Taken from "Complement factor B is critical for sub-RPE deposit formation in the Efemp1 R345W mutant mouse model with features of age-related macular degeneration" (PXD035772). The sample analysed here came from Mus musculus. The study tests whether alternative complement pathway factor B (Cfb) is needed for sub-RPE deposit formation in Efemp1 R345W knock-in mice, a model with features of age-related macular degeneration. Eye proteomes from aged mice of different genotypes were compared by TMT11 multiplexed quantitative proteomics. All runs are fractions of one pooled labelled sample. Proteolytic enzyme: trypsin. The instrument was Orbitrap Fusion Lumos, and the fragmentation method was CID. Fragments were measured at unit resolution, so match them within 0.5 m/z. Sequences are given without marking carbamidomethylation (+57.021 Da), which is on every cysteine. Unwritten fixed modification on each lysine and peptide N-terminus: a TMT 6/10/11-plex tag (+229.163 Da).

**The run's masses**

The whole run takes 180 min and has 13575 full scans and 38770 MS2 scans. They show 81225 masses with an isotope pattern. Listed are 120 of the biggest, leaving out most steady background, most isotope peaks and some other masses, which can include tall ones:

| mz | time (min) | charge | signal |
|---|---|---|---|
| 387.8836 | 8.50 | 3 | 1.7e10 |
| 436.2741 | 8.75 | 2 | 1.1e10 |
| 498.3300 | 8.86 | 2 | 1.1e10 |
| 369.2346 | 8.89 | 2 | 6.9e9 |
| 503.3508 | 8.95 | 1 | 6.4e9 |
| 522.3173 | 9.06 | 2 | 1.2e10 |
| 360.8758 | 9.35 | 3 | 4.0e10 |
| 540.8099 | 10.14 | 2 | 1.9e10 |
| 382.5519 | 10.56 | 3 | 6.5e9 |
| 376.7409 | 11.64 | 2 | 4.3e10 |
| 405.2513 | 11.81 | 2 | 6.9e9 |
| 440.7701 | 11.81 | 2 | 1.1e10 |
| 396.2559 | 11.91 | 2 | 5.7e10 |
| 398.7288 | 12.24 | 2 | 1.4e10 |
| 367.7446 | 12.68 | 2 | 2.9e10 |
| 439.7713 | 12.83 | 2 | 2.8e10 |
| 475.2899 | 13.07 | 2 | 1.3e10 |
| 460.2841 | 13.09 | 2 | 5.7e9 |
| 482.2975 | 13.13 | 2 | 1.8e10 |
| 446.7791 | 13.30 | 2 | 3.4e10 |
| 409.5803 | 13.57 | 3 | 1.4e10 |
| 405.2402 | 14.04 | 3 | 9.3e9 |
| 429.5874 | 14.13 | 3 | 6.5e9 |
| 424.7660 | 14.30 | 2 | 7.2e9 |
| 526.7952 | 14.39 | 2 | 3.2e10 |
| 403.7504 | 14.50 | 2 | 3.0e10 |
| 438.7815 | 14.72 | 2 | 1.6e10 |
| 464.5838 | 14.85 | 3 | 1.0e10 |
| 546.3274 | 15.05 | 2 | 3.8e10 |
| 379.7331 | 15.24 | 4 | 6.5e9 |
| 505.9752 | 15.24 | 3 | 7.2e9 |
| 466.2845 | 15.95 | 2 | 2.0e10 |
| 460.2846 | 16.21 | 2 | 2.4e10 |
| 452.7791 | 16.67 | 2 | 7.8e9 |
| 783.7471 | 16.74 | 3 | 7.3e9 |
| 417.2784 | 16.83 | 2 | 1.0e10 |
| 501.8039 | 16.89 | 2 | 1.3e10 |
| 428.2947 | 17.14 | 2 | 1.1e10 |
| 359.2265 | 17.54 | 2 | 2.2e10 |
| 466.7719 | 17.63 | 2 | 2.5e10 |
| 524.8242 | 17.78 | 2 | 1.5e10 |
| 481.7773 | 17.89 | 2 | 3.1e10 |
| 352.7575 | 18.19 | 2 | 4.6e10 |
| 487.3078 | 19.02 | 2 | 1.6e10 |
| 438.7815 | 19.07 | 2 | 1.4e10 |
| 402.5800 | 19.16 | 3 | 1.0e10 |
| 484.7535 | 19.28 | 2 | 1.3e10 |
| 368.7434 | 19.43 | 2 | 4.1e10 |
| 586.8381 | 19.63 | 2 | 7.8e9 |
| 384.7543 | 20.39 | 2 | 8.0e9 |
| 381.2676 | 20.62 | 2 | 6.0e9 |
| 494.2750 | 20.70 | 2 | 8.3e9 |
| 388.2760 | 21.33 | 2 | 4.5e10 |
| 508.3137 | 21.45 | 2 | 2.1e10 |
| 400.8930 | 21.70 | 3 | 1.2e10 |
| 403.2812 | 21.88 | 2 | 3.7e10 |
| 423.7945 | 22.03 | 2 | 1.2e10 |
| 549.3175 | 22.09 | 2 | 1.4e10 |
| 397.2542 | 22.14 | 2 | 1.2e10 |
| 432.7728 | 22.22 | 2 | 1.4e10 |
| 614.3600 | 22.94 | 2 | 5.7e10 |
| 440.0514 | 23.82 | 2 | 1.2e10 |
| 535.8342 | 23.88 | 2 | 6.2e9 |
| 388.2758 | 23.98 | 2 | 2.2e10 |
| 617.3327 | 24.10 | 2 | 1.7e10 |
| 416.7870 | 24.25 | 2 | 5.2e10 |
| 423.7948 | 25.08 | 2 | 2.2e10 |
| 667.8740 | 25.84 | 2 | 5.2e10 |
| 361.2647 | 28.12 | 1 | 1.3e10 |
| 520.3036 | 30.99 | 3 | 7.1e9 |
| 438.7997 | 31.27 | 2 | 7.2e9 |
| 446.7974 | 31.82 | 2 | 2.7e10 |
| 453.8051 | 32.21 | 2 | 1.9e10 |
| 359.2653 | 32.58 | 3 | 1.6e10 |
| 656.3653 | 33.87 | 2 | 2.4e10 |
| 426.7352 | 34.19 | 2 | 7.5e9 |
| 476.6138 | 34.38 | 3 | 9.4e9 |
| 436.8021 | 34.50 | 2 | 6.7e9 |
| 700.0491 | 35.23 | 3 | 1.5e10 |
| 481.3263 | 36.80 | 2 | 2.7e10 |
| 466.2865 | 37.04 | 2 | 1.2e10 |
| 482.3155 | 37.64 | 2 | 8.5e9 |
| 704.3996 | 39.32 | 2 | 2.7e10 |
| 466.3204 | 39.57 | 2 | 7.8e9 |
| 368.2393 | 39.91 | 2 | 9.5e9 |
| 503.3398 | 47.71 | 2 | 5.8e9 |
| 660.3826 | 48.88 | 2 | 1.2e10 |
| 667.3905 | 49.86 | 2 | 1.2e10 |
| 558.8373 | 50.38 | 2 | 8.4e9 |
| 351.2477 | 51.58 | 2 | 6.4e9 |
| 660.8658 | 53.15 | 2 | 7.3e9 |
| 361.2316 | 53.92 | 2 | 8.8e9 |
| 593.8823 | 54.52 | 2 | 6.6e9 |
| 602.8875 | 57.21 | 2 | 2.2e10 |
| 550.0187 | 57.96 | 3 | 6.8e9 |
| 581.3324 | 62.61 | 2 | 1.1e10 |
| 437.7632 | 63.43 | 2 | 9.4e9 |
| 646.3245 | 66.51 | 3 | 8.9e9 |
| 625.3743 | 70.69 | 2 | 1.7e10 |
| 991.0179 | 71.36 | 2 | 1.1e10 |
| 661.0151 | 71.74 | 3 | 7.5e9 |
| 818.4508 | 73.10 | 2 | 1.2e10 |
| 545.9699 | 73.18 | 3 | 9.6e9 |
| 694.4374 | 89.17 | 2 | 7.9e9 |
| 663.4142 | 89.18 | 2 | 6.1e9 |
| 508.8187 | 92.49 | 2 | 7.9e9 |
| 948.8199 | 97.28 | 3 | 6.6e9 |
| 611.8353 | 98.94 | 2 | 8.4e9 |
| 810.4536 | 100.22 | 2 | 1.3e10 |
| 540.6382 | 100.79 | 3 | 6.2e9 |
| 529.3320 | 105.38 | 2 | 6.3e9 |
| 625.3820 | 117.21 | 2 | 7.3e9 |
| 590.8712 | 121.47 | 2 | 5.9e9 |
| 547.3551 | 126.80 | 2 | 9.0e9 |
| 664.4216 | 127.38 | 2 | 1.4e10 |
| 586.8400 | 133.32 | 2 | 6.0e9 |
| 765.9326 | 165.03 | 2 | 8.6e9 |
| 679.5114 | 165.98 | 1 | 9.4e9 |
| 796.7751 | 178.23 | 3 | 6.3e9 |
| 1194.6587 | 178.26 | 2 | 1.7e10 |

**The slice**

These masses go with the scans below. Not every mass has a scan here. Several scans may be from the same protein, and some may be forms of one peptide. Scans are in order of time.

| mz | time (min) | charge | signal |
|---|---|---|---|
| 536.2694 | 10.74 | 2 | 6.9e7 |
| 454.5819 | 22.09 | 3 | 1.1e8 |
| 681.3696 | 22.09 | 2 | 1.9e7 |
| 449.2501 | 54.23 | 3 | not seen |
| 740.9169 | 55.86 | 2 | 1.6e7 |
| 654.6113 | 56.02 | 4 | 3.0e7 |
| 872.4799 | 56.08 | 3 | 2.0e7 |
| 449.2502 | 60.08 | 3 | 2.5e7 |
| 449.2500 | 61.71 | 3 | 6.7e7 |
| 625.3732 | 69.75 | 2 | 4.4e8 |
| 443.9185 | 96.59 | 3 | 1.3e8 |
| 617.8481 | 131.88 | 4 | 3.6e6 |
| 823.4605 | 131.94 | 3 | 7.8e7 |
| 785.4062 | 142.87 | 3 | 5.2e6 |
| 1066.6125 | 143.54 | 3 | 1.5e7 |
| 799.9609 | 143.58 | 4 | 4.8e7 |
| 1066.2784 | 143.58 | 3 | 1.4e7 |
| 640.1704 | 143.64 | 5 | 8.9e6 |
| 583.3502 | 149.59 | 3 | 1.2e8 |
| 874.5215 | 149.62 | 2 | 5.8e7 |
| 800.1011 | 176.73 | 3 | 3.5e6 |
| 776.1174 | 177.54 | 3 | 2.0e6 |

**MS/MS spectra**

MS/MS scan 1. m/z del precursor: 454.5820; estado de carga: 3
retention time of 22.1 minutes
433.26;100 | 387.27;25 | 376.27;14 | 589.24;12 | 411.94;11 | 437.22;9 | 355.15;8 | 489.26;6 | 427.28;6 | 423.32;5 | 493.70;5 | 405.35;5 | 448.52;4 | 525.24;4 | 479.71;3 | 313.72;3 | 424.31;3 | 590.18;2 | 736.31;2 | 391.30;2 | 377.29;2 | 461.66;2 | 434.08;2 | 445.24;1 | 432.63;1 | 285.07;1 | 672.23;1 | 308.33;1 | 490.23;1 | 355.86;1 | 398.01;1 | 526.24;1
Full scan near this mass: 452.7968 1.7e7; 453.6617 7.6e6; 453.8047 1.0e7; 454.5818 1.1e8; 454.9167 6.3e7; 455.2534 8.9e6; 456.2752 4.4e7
Rank 1: M[Oxidation]PDM[Oxidation]HIK, 99%
Peak identities: y(4)^2 at 387.27, y(1) at 376.27, b(3) at 589.24, b(5)^2 at 437.22, y(2) at 489.26, parent-H2O^3 at 448.52, y(3)^2 at 313.72, b(3) isotope at 590.18, b(4) at 736.31, y(2) isotope at 490.23

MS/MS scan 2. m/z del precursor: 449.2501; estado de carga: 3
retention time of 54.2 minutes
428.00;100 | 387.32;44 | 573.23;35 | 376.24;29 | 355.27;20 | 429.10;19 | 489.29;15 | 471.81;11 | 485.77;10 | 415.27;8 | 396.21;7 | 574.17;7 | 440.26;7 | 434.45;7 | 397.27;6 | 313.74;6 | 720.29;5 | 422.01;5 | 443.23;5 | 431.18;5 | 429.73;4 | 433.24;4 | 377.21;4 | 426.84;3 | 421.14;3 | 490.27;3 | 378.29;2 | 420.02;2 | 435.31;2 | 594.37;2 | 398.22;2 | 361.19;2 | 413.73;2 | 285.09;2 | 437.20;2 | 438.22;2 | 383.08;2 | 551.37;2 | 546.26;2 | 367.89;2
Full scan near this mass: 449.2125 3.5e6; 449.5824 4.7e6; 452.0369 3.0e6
Against scan 1, this peptide measures about 16.00 Da lighter. Shared peaks include that scan's y(1), y(2) and y(4)^2. Shifted by that mass: scan 1's b(3) to 573.23, b(4) to 720.29.
Rank 1: MPDM[Oxidation]HIK, 95%
Peak identities: y(4)^2 at 387.32, b(3) at 573.23, y(1) at 376.24, y(2) at 489.29, b(6)^2 at 485.77, b(3) isotope at 574.17, b(2)-H2O at 440.26, b(4) at 720.29, y(1) isotope at 377.21, y(2) isotope at 490.27

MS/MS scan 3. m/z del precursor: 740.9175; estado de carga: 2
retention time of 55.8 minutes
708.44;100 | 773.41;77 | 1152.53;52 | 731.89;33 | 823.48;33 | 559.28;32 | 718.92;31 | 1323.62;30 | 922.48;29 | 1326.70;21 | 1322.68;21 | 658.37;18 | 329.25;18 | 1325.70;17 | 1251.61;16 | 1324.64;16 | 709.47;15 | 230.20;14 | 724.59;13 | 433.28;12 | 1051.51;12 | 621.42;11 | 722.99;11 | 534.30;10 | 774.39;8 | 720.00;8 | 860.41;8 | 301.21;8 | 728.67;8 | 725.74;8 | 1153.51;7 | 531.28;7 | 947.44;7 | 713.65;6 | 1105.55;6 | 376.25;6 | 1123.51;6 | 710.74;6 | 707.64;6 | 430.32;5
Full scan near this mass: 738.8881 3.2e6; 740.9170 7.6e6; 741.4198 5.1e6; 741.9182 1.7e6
Rank 1: VTEVDSSTGK, 99%
Peak identities: y(5) at 708.44, b(5) at 773.41, y(9) at 1152.53, parent-H2O^2 at 731.89, y(6) at 823.48, b(3) at 559.28, y(7) at 922.48, b(4) at 658.37, b(1) at 329.25, y(5) isotope at 709.47, y(2) at 433.28, y(8) at 1051.51, y(4) at 621.42, y(3) at 534.30, b(5) isotope at 774.39, b(6) at 860.41, a(1) at 301.21, y(9) isotope at 1153.51, a(3) at 531.28, b(7) at 947.44, b(9) at 1105.55, y(1) at 376.25, b(2) at 430.32

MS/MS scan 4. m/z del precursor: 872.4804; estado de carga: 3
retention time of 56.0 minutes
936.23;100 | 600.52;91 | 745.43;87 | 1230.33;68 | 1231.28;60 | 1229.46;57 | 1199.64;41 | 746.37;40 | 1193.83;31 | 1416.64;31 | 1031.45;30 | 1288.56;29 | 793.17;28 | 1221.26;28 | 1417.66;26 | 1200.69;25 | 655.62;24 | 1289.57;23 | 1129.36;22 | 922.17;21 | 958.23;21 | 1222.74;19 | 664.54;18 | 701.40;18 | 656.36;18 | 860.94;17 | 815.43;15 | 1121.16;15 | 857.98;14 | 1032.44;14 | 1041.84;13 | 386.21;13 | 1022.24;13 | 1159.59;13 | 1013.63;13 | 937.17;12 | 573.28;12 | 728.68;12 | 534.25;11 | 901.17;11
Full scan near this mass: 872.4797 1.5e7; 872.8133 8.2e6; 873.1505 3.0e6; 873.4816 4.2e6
Rank 1: ETLQNSEQEQPKPNTGK, 99%
Peak identities: b(12)^2 at 936.23, y(7)^2 at 600.52, y(5) at 745.43, y(7) at 1199.64, y(5) isotope at 746.37, b(10) at 1416.64, b(7) at 1031.45, b(9) at 1288.56, y(10)^2 at 793.17, b(10) isotope at 1417.66, y(7) isotope at 1200.69, b(9) isotope at 1289.57, y(16)^2 at 1129.36, y(13)^2 at 958.23, y(8)^2 at 664.54, b(4) at 701.40, b(5) at 815.43, y(11)^2 at 857.98, b(7) isotope at 1032.44, b(14)^2 at 1041.84, y(14)^2 at 1022.24, b(8) at 1159.59, b(3) at 573.28, y(3) at 534.25, y(12)^2 at 901.17

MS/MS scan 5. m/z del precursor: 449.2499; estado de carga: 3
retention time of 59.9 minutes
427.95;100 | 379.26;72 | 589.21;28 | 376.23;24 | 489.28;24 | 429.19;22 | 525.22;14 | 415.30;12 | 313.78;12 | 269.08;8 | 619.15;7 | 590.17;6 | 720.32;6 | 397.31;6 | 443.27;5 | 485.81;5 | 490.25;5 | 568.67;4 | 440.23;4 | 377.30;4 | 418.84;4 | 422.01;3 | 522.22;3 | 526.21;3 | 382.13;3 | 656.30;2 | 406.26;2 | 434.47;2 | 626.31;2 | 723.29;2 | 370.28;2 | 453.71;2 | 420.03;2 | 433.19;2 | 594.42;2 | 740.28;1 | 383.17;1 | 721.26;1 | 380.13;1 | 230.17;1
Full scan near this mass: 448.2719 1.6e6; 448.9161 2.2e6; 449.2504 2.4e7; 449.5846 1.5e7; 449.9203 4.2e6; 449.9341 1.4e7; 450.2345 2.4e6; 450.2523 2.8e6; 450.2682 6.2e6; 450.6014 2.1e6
The same precursor as scan 2, but 6 min later. A modification may sit on another residue here, which would move the fragments between the two sites. Shared peaks include scan 2's b(4), y(1) and y(2).
Rank 1: M[Oxidation]PDMHIK, 98%
Peak identities: y(5)-H2O^2 at 427.95, y(4)^2 at 379.26, b(3) at 589.21, y(1) at 376.23, y(2) at 489.28, y(3)^2 at 313.78, b(3) isotope at 590.17, b(4) at 720.32, y(2) isotope at 490.25, b(4) isotope at 721.26

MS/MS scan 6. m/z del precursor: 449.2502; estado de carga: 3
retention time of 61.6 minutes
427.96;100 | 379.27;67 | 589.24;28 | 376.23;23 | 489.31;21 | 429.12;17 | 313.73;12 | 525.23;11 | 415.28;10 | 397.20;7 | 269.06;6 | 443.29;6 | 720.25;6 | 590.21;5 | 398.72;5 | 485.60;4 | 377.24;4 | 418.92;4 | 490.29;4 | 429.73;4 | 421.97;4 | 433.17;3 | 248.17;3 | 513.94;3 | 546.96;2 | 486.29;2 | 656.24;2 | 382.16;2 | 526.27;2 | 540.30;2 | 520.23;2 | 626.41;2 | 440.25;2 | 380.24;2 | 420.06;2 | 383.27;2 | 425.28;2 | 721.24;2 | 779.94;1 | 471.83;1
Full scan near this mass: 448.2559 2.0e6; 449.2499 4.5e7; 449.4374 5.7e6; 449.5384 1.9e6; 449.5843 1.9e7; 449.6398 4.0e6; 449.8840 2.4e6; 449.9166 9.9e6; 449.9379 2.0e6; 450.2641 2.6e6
Same precursor as scan 2, but 7 min later. A modification may sit on another residue here, which would move the fragments between the two sites. Shared peaks include that scan's b(4), y(1) and y(2).
Rank 1: M[Oxidation]PDMHIK, 99%
Peak identities: y(5)-H2O^2 at 427.96, y(4)^2 at 379.27, b(3) at 589.24, y(1) at 376.23, y(2) at 489.31, y(3)^2 at 313.73, b(4) at 720.25, b(3) isotope at 590.21, y(2) isotope at 490.29, b(4) isotope at 721.24

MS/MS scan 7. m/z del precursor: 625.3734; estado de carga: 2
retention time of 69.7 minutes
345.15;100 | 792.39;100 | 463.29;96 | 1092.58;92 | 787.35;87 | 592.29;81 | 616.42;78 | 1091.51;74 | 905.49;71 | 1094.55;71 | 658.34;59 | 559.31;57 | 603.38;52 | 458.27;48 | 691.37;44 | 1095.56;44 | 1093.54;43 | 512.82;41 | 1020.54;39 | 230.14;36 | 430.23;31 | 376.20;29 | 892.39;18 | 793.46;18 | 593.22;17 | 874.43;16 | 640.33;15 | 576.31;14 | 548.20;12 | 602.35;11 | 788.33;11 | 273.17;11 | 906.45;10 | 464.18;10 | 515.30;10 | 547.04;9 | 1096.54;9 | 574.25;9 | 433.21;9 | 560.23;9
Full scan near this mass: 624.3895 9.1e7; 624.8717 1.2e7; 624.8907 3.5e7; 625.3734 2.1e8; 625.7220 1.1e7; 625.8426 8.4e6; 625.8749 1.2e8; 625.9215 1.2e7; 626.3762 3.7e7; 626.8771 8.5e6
Rank 1: DITVESK, 99%
Peak identities: b(1) at 345.15, y(5) at 792.39, y(2) at 463.29, b(5) at 787.35, y(3) at 592.29, parent-H2O^2 at 616.42, y(6) at 905.49, b(4) at 658.34, b(3) at 559.31, b(2) at 458.27, y(4) at 691.37, a(2) at 430.23, y(1) at 376.20, y(5) isotope at 793.46, y(3) isotope at 593.22, b(6) at 874.43, b(4)-H2O at 640.33, b(5) isotope at 788.33, y(6) isotope at 906.45, y(2) isotope at 464.18, y(3)-H2O at 574.25, b(3) isotope at 560.23

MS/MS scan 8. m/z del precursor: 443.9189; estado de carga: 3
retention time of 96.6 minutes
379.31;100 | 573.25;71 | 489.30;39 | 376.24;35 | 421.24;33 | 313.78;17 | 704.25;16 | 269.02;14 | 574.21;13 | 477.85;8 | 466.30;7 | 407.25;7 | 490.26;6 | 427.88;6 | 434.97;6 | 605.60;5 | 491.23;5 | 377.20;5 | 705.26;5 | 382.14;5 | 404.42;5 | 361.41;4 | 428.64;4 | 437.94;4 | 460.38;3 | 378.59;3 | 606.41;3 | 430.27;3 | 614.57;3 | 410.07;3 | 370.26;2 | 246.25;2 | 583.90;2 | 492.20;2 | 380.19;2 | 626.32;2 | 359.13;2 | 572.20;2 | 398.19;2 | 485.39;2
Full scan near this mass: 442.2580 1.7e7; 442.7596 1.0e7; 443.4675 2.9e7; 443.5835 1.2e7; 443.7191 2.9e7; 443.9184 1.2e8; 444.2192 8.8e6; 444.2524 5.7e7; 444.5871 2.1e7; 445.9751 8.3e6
Against scan 5, this peptide measures about 15.99 Da lighter. Recurring here: that scan's y(1), y(2), y(3)^2 and y(4)^2. Moved by the same mass: scan 5's b(3) to 573.25, b(4) to 704.25.
Rank 1: MPDMHIK, 99%
Peak identities: y(4)^2 at 379.31, b(3) at 573.25, y(2) at 489.30, y(1) at 376.24, b(5)^2 at 421.24, y(3)^2 at 313.78, b(4) at 704.25, b(3) isotope at 574.21, b(6)^2 at 477.85, y(2) isotope at 490.26, y(1) isotope at 377.20, b(4) isotope at 705.26, a(2) at 430.27

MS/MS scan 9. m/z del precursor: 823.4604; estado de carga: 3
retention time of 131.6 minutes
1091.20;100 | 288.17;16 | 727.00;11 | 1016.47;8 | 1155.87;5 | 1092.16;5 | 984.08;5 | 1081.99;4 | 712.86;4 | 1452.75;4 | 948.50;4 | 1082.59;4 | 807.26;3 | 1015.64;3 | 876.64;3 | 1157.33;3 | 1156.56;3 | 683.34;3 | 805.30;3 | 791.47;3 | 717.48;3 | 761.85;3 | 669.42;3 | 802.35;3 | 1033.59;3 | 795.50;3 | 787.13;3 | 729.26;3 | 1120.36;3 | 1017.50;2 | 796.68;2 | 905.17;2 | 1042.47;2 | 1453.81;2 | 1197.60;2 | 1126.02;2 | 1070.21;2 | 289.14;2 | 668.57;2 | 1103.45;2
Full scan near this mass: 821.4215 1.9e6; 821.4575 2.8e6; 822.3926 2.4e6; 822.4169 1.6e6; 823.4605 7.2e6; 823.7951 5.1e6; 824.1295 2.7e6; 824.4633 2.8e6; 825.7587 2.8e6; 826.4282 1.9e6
Rank 1: TVIRLPSGSGPASPTTGSAVDIR, 90%
Peak identities: b(21)^2 at 1091.20, y(2) at 288.17, b(13)^2 at 727.00, y(10) at 1016.47, b(19)^2 at 984.08, b(13) at 1452.75, b(18)^2 at 948.50, y(12)-H2O at 1156.56, b(12)^2 at 683.34, y(7) at 717.48, b(20)^2 at 1033.59, b(5)-NH3 at 795.50, y(10) isotope at 1017.50, b(17)^2 at 905.17, b(13) isotope at 1453.81, b(10) at 1197.60, y(11) at 1103.45

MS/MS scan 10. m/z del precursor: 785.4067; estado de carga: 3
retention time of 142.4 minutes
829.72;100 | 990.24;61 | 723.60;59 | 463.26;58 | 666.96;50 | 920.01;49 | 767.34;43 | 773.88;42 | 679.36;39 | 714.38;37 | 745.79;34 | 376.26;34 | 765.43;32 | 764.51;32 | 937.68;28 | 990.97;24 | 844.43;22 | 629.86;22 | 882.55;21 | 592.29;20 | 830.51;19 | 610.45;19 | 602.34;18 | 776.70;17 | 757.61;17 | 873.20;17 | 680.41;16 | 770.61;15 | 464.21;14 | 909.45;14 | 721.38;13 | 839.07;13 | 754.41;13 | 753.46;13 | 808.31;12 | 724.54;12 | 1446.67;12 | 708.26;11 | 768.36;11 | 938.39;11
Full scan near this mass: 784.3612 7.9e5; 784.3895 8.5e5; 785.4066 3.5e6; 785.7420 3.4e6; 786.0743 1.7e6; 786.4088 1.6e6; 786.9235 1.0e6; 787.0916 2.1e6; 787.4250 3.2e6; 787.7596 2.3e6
Rank 1: ITSAPDM[Oxidation]EEILTESESK, 90%
Peak identities: b(13)-H2O^2 at 829.72, b(16)^2 at 990.24, b(11)^2 at 723.60, y(2) at 463.26, b(10)^2 at 666.96, b(12)^2 at 773.88, y(4) at 679.36, b(11)-H2O^2 at 714.38, y(1) at 376.26, b(15)-H2O^2 at 937.68, y(3) at 592.29, b(9)^2 at 610.45, b(4) at 602.34, b(14)-H2O^2 at 873.20, y(4) isotope at 680.41, y(2) isotope at 464.21, y(6) at 909.45, y(5) at 808.31

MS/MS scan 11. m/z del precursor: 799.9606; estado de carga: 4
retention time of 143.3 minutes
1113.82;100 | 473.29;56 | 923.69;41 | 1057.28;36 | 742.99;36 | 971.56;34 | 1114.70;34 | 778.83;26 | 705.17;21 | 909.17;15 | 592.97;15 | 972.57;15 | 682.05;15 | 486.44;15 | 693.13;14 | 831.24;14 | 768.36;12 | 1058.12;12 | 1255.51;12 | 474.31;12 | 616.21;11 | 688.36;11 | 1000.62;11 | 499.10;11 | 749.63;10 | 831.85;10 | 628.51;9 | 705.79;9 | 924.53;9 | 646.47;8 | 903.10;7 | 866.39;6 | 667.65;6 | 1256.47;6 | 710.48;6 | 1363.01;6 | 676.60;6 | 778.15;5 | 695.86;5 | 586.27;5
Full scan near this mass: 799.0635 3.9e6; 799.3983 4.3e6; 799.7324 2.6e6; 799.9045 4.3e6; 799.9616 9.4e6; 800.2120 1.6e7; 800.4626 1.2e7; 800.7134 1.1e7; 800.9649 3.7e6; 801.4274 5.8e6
Rank 1: RATVQPLPQAAGPSNQPGLLPSVSQPK, 90%
Peak identities: b(20)^2 at 1113.82, y(2) at 473.29, b(16)^2 at 923.69, b(19)^2 at 1057.28, y(7) at 971.56, y(16)-H2O^2 at 909.17, y(7) isotope at 972.57, b(11)^2 at 682.05, y(7)^2 at 486.44, b(5)-NH3 at 768.36, b(23)^2 at 1255.51, y(2) isotope at 474.31, y(4) at 688.36, b(18)^2 at 1000.62, b(10)^2 at 646.47, b(12)^2 at 710.48, y(11)^2 at 676.60

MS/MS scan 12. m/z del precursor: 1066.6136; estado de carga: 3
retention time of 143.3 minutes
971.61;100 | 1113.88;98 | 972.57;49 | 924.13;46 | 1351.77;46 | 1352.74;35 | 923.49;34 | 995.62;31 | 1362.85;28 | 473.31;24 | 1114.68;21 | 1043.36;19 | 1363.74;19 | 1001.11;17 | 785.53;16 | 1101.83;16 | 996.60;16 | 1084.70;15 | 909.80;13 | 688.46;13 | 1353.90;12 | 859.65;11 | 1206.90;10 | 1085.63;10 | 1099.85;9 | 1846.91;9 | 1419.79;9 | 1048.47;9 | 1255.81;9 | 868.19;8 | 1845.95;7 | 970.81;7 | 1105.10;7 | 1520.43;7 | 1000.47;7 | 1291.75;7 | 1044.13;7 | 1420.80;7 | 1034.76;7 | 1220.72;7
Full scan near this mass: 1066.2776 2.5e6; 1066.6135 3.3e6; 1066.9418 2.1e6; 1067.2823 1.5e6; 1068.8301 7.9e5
Rank 1: RATVQPLPQAAGPSNQPGLLPSVSQPK isolated at M+1, 95%
Peak identities: y(7) at 971.61, b(20)^2 at 1113.88, y(7) isotope at 972.57, y(11) at 1351.77, y(11) isotope at 1352.74, b(16)^2 at 923.49, b(7) at 995.62, b(11) at 1362.85, y(2) at 473.31, b(11) isotope at 1363.74, b(5) at 785.53, y(20)^2 at 1101.83, b(7) isotope at 996.60, y(8) at 1084.70, y(4) at 688.46, b(15)^2 at 859.65, y(22)^2 at 1206.90, y(8) isotope at 1085.63, b(16) isotope at 1846.91, b(12) at 1419.79, b(19)-H2O^2 or b(19)-NH3^2 at 1048.47, b(16) at 1845.95, b(18)^2 at 1000.47, b(10) at 1291.75, b(12) isotope at 1420.80, b(9) at 1220.72

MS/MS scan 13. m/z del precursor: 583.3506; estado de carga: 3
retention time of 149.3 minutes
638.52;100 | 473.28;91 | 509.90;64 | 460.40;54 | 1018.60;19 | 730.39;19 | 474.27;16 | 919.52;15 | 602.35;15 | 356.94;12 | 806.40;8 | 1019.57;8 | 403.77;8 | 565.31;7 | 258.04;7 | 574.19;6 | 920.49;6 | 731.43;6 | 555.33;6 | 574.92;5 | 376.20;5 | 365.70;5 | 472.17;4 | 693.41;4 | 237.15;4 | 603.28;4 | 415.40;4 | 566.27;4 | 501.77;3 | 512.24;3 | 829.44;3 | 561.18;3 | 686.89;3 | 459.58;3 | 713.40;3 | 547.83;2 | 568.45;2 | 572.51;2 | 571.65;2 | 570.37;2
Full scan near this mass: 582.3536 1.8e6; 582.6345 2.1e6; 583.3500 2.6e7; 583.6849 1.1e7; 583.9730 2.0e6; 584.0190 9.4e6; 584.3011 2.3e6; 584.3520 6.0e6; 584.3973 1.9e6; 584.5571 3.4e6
Rank 1: TAYQLLVQEPK, 99%
Peak identities: b(9)^2 at 638.52, y(2) at 473.28, b(7)^2 at 509.90, b(6)^2 at 460.40, b(7) at 1018.60, y(4) at 730.39, y(2) isotope at 474.27, b(6) at 919.52, y(3) at 602.35, b(5) at 806.40, b(7) isotope at 1019.57, b(5)^2 at 403.77, b(3) at 565.31, b(6) isotope at 920.49, y(4) isotope at 731.43, y(1) at 376.20, y(4)^2 at 365.70, b(4) at 693.41, y(2)^2 at 237.15, y(3) isotope at 603.28, y(5)^2 at 415.40, y(5) at 829.44, b(10)^2 at 686.89, y(4)-NH3 at 713.40

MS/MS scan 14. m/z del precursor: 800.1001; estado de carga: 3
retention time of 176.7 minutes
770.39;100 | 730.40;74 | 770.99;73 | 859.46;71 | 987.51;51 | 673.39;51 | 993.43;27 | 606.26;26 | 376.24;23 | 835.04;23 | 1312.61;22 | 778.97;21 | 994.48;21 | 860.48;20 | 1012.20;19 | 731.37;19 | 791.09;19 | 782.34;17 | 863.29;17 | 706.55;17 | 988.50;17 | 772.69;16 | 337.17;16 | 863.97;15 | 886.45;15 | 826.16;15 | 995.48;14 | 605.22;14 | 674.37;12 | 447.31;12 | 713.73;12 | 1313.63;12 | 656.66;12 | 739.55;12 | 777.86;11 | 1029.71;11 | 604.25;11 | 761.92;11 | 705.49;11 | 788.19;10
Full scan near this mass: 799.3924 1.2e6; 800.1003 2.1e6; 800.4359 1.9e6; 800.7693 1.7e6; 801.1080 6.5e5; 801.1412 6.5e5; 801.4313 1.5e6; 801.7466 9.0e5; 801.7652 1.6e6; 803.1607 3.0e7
Rank 1: unidentified

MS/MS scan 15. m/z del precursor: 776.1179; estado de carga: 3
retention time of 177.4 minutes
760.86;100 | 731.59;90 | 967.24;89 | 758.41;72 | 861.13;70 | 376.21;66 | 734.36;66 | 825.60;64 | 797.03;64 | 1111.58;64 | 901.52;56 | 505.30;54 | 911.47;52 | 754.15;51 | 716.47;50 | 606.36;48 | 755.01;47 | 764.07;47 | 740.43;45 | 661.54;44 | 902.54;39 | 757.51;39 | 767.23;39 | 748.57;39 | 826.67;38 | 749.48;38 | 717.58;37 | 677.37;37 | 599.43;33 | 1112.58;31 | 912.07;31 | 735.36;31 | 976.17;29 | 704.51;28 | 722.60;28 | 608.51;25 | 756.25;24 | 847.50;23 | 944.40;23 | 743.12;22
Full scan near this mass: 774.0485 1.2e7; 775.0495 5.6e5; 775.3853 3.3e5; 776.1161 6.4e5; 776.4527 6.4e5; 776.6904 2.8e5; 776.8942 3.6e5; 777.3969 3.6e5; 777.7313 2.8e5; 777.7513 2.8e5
Rank 1: QGAISSQPLPLSALGATEK, 99%
Peak identities: b(16)^2 at 861.13, y(1) at 376.21, y(5) at 734.36, b(15)^2 at 825.60, b(14)^2 at 797.03, b(9) at 1111.58, b(7) at 901.52, y(2) at 505.30, b(17)^2 at 911.47, y(3) at 606.36, b(13)^2 at 740.43, b(11)^2 at 661.54, b(7) isotope at 902.54, y(4) at 677.37, b(4) at 599.43, b(9) isotope at 1112.58, y(5) isotope at 735.36, b(18)^2 or y(18)-H2O^2 at 976.17, y(12)-H2O^2 at 704.51, y(10)^2 at 608.51, y(6) at 847.50

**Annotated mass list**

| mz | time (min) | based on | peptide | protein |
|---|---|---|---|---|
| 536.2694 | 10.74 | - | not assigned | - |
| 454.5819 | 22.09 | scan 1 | M[Oxidation]PDM[Oxidation]HIK | Ahnak |
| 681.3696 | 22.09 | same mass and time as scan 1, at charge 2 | M[Oxidation]PDM[Oxidation]HIK | Ahnak |
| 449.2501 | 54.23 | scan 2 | MPDM[Oxidation]HIK | Ahnak |
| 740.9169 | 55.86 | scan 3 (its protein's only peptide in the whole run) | VTEVDSSTGK | Nfxl1 (rests on one peptide) |
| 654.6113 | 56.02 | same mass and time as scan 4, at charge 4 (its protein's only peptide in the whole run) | ETLQNSEQEQPKPNTGK | Lrrfip1 (rests on one peptide) |
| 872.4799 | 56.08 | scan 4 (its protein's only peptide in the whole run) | ETLQNSEQEQPKPNTGK | Lrrfip1 (rests on one peptide) |
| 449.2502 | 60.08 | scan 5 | M[Oxidation]PDMHIK | Ahnak |
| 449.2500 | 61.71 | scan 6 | M[Oxidation]PDMHIK | Ahnak |
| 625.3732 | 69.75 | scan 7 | DITVESK | Tsnax |
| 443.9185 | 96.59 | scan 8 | MPDMHIK | Ahnak |
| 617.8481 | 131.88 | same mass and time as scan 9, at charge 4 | TVIRLPSGSGPASPTTGSAVDIR | Ahnak |
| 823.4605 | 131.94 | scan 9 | TVIRLPSGSGPASPTTGSAVDIR | Ahnak |
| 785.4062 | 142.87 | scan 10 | ITSAPDM[Oxidation]EEILTESESK | Tsnax |
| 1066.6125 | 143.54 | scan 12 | RATVQPLPQAAGPSNQPGLLPSVSQPK isolated at M+1 | Aak1 |
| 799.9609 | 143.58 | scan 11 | RATVQPLPQAAGPSNQPGLLPSVSQPK | Aak1 |
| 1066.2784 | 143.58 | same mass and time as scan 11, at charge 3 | RATVQPLPQAAGPSNQPGLLPSVSQPK | Aak1 |
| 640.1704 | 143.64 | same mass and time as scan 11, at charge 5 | RATVQPLPQAAGPSNQPGLLPSVSQPK | Aak1 |
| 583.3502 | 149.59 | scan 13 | TAYQLLVQEPK | a variant or close relative of Obscn |
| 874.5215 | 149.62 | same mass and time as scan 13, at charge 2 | TAYQLLVQEPK | a variant or close relative of Obscn |
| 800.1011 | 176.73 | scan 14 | not assigned | - |
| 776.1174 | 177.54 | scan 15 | QGAISSQPLPLSALGATEK | Ppp1r13b |

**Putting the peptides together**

- Scans 1, 2, 5, 6, 8 and 9: 2 peptides of AHNAK nucleoprotein (Ahnak, E9Q616). These scans cover residues 205-227 and 4227-4233 of its 5656 residues.
- Scans 7 and 10: 2 peptides of Translin-associated protein X (Tsnax, Q9QZE7). These scans cover residues 62-68 and 77-93 of its 290 residues.